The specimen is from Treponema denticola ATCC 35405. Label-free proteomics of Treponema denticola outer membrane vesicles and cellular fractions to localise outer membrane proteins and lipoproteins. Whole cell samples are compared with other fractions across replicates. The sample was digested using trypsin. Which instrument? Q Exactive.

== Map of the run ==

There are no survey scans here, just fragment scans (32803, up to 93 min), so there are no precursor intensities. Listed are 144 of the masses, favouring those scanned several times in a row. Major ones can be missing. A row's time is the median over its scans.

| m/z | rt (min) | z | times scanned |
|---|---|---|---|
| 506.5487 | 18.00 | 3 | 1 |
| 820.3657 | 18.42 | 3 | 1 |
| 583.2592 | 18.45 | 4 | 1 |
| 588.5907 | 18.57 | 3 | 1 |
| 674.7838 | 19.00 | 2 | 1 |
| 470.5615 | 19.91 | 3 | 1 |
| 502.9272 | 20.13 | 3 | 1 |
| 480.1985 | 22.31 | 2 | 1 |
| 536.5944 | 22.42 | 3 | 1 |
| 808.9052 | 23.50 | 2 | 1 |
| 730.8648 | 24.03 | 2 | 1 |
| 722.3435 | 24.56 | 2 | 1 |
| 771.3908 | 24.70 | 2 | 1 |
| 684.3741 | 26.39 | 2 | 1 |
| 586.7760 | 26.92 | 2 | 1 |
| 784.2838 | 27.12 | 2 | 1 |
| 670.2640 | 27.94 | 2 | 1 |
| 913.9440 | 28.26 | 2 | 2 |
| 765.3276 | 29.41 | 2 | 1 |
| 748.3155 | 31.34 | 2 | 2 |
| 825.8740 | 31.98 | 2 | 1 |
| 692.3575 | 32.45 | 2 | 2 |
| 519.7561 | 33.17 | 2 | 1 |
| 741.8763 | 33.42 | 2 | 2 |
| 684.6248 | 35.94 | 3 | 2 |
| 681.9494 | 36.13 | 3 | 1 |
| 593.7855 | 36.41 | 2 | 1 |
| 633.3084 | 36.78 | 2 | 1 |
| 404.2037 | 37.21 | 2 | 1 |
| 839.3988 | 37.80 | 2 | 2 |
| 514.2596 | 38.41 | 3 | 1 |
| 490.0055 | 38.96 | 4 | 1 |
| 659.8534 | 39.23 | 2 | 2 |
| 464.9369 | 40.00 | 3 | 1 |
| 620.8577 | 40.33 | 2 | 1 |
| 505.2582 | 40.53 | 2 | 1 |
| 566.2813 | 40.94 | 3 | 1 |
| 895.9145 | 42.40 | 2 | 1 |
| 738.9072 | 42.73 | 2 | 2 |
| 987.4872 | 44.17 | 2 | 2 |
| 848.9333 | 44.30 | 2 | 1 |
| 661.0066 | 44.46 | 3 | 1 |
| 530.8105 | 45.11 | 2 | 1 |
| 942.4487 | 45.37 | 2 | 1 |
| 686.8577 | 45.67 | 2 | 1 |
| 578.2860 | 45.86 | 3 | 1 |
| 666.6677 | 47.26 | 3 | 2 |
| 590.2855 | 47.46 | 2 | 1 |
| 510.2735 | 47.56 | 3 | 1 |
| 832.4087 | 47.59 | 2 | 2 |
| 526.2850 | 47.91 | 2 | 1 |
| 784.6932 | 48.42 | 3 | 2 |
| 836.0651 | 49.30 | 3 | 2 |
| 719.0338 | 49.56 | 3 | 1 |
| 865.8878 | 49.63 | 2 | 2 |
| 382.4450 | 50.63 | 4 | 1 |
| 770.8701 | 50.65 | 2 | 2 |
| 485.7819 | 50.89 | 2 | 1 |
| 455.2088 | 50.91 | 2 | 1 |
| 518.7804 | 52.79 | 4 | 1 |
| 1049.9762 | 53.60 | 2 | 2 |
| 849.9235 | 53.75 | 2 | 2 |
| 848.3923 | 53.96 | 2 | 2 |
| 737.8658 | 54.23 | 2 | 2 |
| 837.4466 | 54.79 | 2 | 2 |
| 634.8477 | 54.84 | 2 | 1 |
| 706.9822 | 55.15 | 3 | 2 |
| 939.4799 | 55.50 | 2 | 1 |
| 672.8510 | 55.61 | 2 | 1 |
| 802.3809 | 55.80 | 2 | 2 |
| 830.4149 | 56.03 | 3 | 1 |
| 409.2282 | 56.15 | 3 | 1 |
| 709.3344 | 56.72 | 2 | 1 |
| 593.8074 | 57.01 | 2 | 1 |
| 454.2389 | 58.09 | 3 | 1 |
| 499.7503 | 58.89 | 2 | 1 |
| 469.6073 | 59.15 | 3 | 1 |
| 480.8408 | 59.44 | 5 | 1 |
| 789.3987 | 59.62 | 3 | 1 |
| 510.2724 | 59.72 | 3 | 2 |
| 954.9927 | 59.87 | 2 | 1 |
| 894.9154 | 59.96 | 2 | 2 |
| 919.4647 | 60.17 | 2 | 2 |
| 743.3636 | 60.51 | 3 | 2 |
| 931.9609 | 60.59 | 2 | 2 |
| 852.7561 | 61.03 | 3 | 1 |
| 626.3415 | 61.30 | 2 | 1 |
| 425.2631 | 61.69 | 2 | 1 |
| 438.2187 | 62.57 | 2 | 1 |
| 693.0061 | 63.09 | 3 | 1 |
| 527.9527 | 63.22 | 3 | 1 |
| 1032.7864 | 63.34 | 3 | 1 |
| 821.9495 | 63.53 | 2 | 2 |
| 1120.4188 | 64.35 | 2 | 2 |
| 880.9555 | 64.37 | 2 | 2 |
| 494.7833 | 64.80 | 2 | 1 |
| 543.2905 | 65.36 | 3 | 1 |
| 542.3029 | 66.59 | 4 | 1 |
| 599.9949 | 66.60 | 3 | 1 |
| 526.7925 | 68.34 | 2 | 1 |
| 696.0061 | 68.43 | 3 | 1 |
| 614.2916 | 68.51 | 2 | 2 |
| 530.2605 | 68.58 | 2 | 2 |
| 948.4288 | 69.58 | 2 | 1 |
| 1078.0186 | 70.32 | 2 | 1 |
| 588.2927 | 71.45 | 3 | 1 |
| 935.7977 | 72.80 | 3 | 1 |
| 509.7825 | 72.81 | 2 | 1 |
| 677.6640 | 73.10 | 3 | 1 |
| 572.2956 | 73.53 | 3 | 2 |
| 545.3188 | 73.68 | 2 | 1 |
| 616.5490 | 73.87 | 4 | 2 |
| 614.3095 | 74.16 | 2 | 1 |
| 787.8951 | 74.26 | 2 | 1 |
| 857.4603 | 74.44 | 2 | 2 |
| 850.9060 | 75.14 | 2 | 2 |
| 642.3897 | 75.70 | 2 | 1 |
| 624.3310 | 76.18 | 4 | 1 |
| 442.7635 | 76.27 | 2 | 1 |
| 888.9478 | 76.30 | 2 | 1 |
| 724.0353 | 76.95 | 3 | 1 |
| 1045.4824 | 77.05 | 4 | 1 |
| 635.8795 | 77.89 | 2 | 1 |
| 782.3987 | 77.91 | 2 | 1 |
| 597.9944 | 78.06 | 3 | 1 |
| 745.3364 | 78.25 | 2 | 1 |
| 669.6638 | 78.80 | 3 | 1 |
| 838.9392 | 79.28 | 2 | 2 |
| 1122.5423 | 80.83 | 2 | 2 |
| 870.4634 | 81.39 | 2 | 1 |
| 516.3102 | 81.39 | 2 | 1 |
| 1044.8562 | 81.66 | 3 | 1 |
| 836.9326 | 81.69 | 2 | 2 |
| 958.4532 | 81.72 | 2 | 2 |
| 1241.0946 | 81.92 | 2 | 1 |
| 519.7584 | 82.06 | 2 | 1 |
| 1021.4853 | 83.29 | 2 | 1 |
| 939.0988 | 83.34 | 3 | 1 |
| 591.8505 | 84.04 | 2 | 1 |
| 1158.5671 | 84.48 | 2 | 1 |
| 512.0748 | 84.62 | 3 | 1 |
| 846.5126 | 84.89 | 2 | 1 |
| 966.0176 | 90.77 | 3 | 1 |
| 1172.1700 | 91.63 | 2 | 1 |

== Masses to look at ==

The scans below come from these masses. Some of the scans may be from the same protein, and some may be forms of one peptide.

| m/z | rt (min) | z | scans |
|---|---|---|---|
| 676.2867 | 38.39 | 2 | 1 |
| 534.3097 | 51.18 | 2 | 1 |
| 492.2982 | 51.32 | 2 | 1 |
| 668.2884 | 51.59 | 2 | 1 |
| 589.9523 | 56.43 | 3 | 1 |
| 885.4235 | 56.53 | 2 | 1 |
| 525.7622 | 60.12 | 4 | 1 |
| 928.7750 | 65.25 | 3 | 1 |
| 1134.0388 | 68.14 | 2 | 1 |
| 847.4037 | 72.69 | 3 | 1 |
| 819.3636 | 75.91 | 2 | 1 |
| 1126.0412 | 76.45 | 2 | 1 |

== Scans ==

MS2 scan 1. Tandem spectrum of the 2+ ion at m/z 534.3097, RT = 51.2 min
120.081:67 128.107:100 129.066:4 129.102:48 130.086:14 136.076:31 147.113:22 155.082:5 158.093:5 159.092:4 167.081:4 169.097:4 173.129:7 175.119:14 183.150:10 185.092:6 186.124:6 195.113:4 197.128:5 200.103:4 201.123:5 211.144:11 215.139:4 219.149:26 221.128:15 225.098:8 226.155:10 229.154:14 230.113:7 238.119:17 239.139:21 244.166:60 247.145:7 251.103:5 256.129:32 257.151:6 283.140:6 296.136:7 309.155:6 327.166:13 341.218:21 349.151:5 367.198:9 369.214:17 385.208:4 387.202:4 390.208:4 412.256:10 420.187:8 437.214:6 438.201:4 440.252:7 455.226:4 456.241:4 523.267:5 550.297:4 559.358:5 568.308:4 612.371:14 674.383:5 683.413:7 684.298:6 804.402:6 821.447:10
Likeliest peptide: (+42.01)-LTQAPSAIPK (prob. 85%)
Marked peaks: 128.107 a1; 129.102 y1-18; 130.086 y1-17; 147.113 y1; 226.155 y2-18; 229.154 a2; 238.119 internal APS-18; 239.139 b2-18; 244.166 y2; 256.129 internal APS; 257.151 b2; 327.166 internal APSA; 367.198 b3-18; 369.214 internal PSAI; 385.208 b3; 456.241 b4; 612.371 y6; 683.413 y7

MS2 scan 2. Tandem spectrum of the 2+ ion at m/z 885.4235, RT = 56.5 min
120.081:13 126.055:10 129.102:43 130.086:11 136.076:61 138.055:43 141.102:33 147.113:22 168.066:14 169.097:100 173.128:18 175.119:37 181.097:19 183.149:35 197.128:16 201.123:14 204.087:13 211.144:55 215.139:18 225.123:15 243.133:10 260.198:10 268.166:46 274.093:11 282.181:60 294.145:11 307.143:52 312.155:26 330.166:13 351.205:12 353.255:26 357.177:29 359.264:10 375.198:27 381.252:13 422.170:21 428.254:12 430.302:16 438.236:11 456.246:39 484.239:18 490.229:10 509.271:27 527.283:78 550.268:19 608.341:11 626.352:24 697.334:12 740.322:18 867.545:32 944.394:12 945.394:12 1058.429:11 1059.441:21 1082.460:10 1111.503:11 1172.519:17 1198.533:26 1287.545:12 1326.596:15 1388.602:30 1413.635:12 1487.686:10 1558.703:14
Likeliest peptide: LPAVTDIN(+0.98)SC(+57.02)FKDC(+57.02)K picked at isotope +1 (prob. 90%)
Marked peaks: 120.081 immonium F; 129.102 y1-18; 130.086 y1-17; 147.113 y1; 183.149 a2; 211.144 b2; 268.166 internal PAV; 282.181 b3; 307.143 y2; 312.155 internal TDI-18; 330.166 internal TDI; 353.255 a4; 381.252 b4; 422.170 y3; 484.239 internal PAVTD; 550.268 y4; 697.334 y5; 944.394 y7; 945.394 y7 isotope; 1059.441 y8; 1172.519 y9; 1287.545 y10; 1388.602 y11; 1558.703 y13

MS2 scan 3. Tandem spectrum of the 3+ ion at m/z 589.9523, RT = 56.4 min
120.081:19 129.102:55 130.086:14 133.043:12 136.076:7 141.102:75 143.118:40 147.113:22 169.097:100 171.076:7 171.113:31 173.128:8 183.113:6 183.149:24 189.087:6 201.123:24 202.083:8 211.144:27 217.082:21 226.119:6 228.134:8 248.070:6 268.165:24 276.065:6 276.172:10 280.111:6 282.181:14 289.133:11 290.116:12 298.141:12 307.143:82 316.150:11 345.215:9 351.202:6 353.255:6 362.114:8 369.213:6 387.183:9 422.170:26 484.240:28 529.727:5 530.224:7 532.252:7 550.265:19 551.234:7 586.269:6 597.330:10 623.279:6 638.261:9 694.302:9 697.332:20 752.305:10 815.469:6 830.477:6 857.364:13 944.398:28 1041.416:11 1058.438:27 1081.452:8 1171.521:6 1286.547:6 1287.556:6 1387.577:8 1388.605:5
Likeliest peptide: LPAVTDINSC(+57.02)FKDC(+57.02)K (prob. 99%)
Marked peaks: 120.081 immonium F; 129.102 y1-18; 130.086 y1-17; 133.043 immonium C(cam); 147.113 y1; 183.149 a2; 211.144 b2; 268.165 internal PAV; 282.181 b3; 289.133 y2-18; 290.116 y2-17; 298.141 internal VTD-18; 307.143 y2; 316.150 internal VTD; 362.114 internal NSC(+57.02); 369.213 internal PAVT; 422.170 y3; 484.240 internal PAVTD; 529.727 y8^2+; 530.224 y8^2+ isotope; 532.252 y4-18; 550.265 y4; 586.269 y9^2+; 597.330 b6; 694.302 y11^2+; 697.332 y5; 857.364 y6; 944.398 y7; 1041.416 y8-17; 1058.438 y8; 1171.521 y9; 1286.547 y10; 1287.556 y10 isotope

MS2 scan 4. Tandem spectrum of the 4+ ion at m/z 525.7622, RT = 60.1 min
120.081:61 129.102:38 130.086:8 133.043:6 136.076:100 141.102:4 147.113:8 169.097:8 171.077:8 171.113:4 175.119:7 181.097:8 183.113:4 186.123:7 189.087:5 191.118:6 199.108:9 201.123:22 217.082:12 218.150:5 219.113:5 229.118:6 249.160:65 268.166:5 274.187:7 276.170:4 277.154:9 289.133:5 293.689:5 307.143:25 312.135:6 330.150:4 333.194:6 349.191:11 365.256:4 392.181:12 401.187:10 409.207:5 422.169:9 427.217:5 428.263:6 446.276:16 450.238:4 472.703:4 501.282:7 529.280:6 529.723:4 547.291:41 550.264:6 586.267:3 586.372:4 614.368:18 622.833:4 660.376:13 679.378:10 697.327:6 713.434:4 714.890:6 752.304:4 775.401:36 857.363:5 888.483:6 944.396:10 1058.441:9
Compared with scan 3, the neutral mass is about 332.18 Da heavier. Shared peaks include scan 3's y3, y4, y5, y6, y7, y8, y8^2+ and y9^2+. Moved by the same mass: scan 3's b3 to 614.368 (b6 here).
Likeliest peptide: FGKLPAVTDINSC(+57.02)FKDC(+57.02)K (prob. 99%)
Marked peaks: 120.081 immonium F; 129.102 y1-18; 130.086 y1-17; 133.043 immonium C(cam); 147.113 y1; 268.166 internal PAV; 289.133 y2-18; 307.143 y2; 333.194 b3; 422.169 y3; 428.263 b4-18; 446.276 b4; 472.703 y7^2+; 529.723 y8^2+; 550.264 y4; 586.267 y9^2+; 586.372 a6; 614.368 b6; 697.327 y5; 713.434 b7; 857.363 y6; 944.396 y7; 1058.441 y8

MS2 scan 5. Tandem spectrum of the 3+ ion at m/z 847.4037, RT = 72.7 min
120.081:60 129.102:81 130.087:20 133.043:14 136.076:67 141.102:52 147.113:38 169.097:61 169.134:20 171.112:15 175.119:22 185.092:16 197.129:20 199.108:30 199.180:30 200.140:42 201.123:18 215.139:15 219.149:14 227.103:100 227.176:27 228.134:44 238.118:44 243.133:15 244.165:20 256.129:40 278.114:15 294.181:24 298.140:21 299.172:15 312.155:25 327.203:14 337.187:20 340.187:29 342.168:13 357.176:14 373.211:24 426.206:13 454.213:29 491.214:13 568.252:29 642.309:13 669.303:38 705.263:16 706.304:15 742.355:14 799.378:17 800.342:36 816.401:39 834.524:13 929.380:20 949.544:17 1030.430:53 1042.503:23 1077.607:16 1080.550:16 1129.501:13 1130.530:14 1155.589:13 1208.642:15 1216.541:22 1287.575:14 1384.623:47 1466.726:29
Likeliest peptide: C(+57.02)KNLTQAPEIPASVTEMTNC(+57.02)FK picked at isotope +1 (prob. 99%)
Marked peaks: 120.081 immonium F; 129.102 y1-18; 130.087 y1-17; 133.043 a1; 147.113 y1; 238.118 internal PAS-18; 256.129 internal PAS; 294.181 y2; 298.140 internal APE; 340.187 internal PEI; 454.213 y3; 568.252 y4; 669.303 y5; 799.378 b7-17; 800.342 y6; 816.401 b7; 929.380 y7; 1030.430 y8; 1042.503 b9; 1129.501 y9; 1155.589 b10; 1216.541 y10; 1287.575 y11; 1384.623 y12

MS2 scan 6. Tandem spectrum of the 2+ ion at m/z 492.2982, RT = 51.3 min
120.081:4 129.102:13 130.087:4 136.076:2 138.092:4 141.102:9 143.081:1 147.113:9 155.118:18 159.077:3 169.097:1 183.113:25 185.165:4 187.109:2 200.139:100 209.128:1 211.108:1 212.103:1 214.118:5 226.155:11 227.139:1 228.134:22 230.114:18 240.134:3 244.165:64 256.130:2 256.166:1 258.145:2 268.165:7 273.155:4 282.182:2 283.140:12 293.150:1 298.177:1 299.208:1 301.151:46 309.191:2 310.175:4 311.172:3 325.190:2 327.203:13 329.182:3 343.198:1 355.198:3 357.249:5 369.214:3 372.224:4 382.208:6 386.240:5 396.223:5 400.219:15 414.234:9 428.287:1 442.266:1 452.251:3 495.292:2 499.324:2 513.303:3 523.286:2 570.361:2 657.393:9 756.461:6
Likeliest peptide: NLVSAAAIPK (prob. 99%)
Marked peaks: 129.102 y1-18; 130.087 y1-17; 143.081 internal AA; 147.113 y1; 159.077 internal SA; 169.097 internal VS-18; 187.109 internal VS; 200.139 a2; 211.108 b2-17; 212.103 internal SAA-18; 214.118 internal AAA; 226.155 y2-18; 227.139 y2-17; 228.134 b2; 230.114 internal SAA; 240.134 internal VSA-18; 244.165 y2; 256.166 internal AAI; 258.145 internal VSA; 282.182 internal AIP; 299.208 a3; 301.151 internal SAAA; 309.191 b3-18; 310.175 b3-17; 327.203 b3; 329.182 internal VSAA; 357.249 y3; 386.240 a4; 396.223 b4-18; 414.234 b4; 428.287 y4; 499.324 y5; 570.361 y6; 657.393 y7; 756.461 y8

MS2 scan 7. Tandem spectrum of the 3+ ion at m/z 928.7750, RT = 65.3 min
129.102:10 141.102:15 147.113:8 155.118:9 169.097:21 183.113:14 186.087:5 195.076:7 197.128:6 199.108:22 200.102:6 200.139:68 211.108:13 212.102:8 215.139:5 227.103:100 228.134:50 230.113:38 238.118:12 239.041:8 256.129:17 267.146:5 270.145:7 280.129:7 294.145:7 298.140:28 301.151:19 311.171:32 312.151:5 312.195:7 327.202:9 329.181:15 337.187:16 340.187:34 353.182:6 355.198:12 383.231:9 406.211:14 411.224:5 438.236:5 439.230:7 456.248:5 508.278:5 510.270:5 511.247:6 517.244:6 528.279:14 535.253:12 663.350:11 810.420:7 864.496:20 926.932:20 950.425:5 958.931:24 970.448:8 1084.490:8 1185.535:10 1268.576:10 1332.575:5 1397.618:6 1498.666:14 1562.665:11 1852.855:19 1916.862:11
Likeliest peptide: NLTQAPEIPASVTEM(+15.99)TNC(+57.02)FKEC(+57.02)VK picked at isotope +1 (prob. 99%)
Marked peaks: 129.102 y1-18; 147.113 y1; 200.139 a2; 211.108 b2-17; 228.134 b2; 238.118 internal PAS-18; 256.129 internal PAS; 280.129 internal APE-18; 298.140 internal APE; 301.151 internal TQA; 311.171 b3-18; 329.181 b3; 340.187 internal PEI; 355.198 internal PASV; 406.211 y3; 411.224 internal APEI; 439.230 b4-18; 456.248 internal PASVT; 508.278 internal PEIPA; 510.270 b5-18; 511.247 b5-17; 517.244 y4-18; 528.279 b5; 535.253 y4; 663.350 y5; 810.420 y6; 926.932 y16-64^2+; 950.425 y16-17^2+; 958.931 y16^2+; 970.448 y7; 1084.490 y8; 1185.535 y9; 1268.576 y10-64; 1332.575 y10; 1397.618 y11-64; 1498.666 y12-64; 1562.665 y12; 1852.855 y16-64; 1916.862 y16

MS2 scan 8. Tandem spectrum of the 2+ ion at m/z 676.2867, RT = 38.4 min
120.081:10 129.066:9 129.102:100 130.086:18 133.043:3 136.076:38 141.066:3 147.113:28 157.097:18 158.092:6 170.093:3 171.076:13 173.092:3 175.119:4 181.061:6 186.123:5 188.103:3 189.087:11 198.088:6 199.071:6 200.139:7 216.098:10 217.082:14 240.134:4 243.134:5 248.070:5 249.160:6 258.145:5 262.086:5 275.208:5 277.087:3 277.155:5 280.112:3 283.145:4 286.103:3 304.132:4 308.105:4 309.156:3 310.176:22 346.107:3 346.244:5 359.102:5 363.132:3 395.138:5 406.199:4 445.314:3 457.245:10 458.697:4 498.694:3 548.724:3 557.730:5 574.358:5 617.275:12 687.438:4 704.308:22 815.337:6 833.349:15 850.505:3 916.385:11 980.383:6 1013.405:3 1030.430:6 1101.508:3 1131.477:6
Likeliest peptide: GVTNM(+15.99)ESC(+57.02)FYK (prob. 99%)
Marked peaks: 120.081 immonium F; 129.102 a2; 130.086 y1-17; 133.043 immonium C(cam); 136.076 immonium Y; 147.113 y1; 157.097 b2; 188.103 internal TN-28; 189.087 internal ES-28; 198.088 internal TN-18; 199.071 internal ES-18; 216.098 internal TN; 217.082 internal ES; 240.134 b3-18; 248.070 internal SC(+57.02); 258.145 b3; 262.086 internal NM(+15.99); 277.087 internal M(+15.99)E; 280.112 internal C(+57.02)F-28; 308.105 internal C(+57.02)F; 310.176 y2; 363.132 internal TNM(+15.99); 395.138 internal SC(+57.02)F; 457.245 y3; 617.275 y4; 704.308 y5; 815.337 y6-18; 833.349 y6; 916.385 y7-64; 980.383 y7; 1030.430 y8-64; 1131.477 y9-64

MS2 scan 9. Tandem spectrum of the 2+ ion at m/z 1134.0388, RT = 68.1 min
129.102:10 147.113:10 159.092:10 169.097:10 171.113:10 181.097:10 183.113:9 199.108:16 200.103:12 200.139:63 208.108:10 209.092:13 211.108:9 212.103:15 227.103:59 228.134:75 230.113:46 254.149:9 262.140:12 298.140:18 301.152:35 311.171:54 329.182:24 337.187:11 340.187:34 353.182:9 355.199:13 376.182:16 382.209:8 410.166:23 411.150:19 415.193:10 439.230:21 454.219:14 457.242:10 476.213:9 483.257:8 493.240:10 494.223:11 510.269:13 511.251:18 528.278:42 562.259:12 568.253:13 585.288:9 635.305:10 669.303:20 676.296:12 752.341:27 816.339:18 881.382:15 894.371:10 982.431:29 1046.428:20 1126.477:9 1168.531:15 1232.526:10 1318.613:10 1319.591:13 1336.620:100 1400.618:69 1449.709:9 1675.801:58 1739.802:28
Likeliest peptide: NLTQAPEIPASVTEM(+15.99)TNC(+57.02)FK (prob. 99%)
Marked peaks: 129.102 y1-18; 147.113 y1; 200.139 a2; 211.108 b2-17; 228.134 b2; 298.140 internal APE; 301.152 internal TQA; 311.171 b3-18; 329.182 b3; 340.187 internal PEI; 355.199 internal PASV; 439.230 b4-18; 457.242 b4; 510.269 b5-18; 511.251 b5-17; 528.278 b5; 568.253 y4; 585.288 internal PASVTE; 669.303 y5; 752.341 y6-64; 816.339 y6; 881.382 y7-64; 982.431 y8-64; 1046.428 y8; 1168.531 y10-64; 1232.526 y10; 1336.620 y12-64; 1400.618 y12; 1449.709 y13-64; 1675.801 y15-64; 1739.802 y15

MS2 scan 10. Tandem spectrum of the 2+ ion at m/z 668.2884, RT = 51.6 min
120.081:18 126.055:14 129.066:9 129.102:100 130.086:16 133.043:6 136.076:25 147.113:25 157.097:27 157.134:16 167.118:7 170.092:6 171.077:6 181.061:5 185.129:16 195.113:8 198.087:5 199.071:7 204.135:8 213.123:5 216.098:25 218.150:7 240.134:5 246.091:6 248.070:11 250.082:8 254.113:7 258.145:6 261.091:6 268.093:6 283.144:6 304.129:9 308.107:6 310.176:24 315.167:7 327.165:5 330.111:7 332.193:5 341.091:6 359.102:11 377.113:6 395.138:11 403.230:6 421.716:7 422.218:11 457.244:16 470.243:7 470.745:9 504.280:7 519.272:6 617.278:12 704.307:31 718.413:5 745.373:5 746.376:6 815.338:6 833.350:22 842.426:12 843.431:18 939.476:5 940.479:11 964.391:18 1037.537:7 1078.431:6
Against scan 8, the neutral mass is about 16.00 Da lighter. Shared peaks include scan 8's b2, b3, y1, y2, y3, y4, y5 and y6. Shifted by that mass: that scan's y7 to 964.391.
Likeliest peptide: GVTNMESC(+57.02)FYK (prob. 99%)
Marked peaks: 120.081 immonium F; 129.102 a2; 130.086 y1-17; 133.043 immonium C(cam); 136.076 immonium Y; 147.113 y1; 157.097 b2; 198.087 internal TN-18; 216.098 internal TN; 240.134 b3-18; 246.091 internal NM; 248.070 internal SC(+57.02); 258.145 b3; 261.091 internal ME; 308.107 internal C(+57.02)F; 310.176 y2; 315.167 internal VTN; 359.102 internal ESC(+57.02)-18; 377.113 internal ESC(+57.02); 395.138 internal SC(+57.02)F; 457.244 y3; 617.278 y4; 704.307 y5; 815.338 y6-18; 833.350 y6; 964.391 y7; 1078.431 y8

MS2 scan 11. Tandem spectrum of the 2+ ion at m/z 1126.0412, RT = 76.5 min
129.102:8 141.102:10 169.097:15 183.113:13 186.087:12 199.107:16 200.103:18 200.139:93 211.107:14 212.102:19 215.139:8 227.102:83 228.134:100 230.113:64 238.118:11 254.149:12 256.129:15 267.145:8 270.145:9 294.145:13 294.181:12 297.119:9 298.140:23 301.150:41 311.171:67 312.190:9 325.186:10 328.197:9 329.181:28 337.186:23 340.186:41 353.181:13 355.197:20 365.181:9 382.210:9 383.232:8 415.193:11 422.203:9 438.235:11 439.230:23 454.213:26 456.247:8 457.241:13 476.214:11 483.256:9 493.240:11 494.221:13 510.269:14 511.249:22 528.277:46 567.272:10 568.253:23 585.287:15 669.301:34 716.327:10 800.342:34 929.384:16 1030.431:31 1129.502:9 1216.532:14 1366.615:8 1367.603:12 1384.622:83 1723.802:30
Relative to scan 9, this peptide measures about 16.00 Da lighter. The peaks in common include that scan's b2, b3, b4, b5, y4 and y5. Moved by the same mass: scan 9's y6 to 800.342, y8 to 1030.431, y10 to 1216.532, y12 to 1384.622, y15 to 1723.802.
Likeliest peptide: NLTQAPEIPASVTEMTNC(+57.02)FK (prob. 99%)
Marked peaks: 129.102 y1-18; 141.102 internal AP-28; 169.097 internal AP; 199.107 internal PE-28; 200.103 internal QA; 200.139 a2; 211.107 b2-17; 212.102 internal TQ-18; 215.139 internal LT; 227.102 internal PE; 228.134 b2; 230.113 internal TQ; 238.118 internal PAS-18; 256.129 internal PAS; 294.181 y2; 298.140 internal APE; 301.150 internal TQA; 311.171 b3-18; 329.181 b3; 340.186 internal PEI; 355.197 internal PASV; 439.230 b4-18; 454.213 y3; 456.247 internal PASVT; 457.241 b4; 510.269 b5-18; 511.249 b5-17; 528.277 b5; 568.253 y4; 585.287 internal PASVTE; 669.301 y5; 800.342 y6; 929.384 y7; 1030.431 y8; 1129.502 y9; 1216.532 y10; 1366.615 y12-18; 1367.603 y12-17; 1384.622 y12; 1723.802 y15

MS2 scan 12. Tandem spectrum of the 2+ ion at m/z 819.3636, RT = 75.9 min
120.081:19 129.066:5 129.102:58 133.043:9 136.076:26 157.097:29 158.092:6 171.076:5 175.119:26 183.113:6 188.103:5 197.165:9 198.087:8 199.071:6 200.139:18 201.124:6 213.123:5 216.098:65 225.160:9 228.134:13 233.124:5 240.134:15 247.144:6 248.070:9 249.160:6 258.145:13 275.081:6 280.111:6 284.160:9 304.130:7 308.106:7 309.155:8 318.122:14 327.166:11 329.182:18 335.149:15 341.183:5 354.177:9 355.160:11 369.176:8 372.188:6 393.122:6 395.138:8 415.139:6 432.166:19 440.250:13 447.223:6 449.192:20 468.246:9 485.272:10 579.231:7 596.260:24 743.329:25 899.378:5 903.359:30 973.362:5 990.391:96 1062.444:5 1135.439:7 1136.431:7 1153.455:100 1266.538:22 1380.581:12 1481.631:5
Likeliest peptide: GVTNLYSC(+57.02)FFNC(+57.02)R (prob. 99%)
Marked peaks: 120.081 immonium F; 129.102 a2; 133.043 immonium C(cam); 136.076 immonium Y; 157.097 b2; 158.092 y1-17; 175.119 y1; 183.113 internal VT-18; 188.103 internal TN-28; 198.087 internal TN-18; 200.139 internal NL-28; 201.124 internal VT; 216.098 internal TN; 228.134 internal NL; 240.134 b3-18; 248.070 internal SC(+57.02); 258.145 b3; 275.081 internal NC(+57.02); 280.111 internal C(+57.02)F-28; 308.106 internal C(+57.02)F; 318.122 y2-17; 329.182 internal TNL; 335.149 y2; 354.177 b4-18; 355.160 b4-17; 372.188 b4; 395.138 internal SC(+57.02)F; 432.166 y3-17; 449.192 y3; 468.246 b5-17; 485.272 b5; 579.231 y4-17; 596.260 y4; 743.329 y5; 903.359 y6; 973.362 y7-17; 990.391 y7; 1135.439 y8-18; 1136.431 y8-17; 1153.455 y8; 1266.538 y9; 1380.581 y10; 1481.631 y11

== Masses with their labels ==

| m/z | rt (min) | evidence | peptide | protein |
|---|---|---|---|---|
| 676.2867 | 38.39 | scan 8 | GVTNM(+15.99)ESC(+57.02)FYK | Surface antigen, putative (Q73J41) |
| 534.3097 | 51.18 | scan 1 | (+42.01)-LTQAPSAIPK | Surface antigen, putative (Q73J41) |
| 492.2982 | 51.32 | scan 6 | NLVSAAAIPK | Surface antigen, putative (Q73J41) |
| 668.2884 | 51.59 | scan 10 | GVTNMESC(+57.02)FYK | Surface antigen, putative (Q73J41) |
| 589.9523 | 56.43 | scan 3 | LPAVTDINSC(+57.02)FKDC(+57.02)K | Surface antigen, putative (Q73J41) |
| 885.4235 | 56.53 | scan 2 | LPAVTDIN(+0.98)SC(+57.02)FKDC(+57.02)K picked at isotope +1 | Surface antigen, putative (Q73J41) |
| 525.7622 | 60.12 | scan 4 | FGKLPAVTDINSC(+57.02)FKDC(+57.02)K | Surface antigen, putative (Q73J41) |
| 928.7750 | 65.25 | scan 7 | NLTQAPEIPASVTEM(+15.99)TNC(+57.02)FKEC(+57.02)VK picked at isotope +1 | Surface antigen, putative (Q73J41) |
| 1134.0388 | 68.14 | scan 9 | NLTQAPEIPASVTEM(+15.99)TNC(+57.02)FK | Surface antigen, putative (Q73J41) |
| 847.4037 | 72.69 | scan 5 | C(+57.02)KNLTQAPEIPASVTEMTNC(+57.02)FK picked at isotope +1 | Surface antigen, putative (Q73J41) |
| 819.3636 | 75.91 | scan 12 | GVTNLYSC(+57.02)FFNC(+57.02)R | Surface antigen, putative (Q73J41) |
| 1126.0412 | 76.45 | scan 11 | NLTQAPEIPASVTEMTNC(+57.02)FK | Surface antigen, putative (Q73J41) |

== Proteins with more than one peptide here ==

- Scans 1, 2, 3, 4, 5, 6, 7, 8, 9, 10, 11 and 12: 9 peptides of Surface antigen, putative (TDE_2735, Q73J41). These scans cover residues 196-234 and 329-377 of its 460 residues.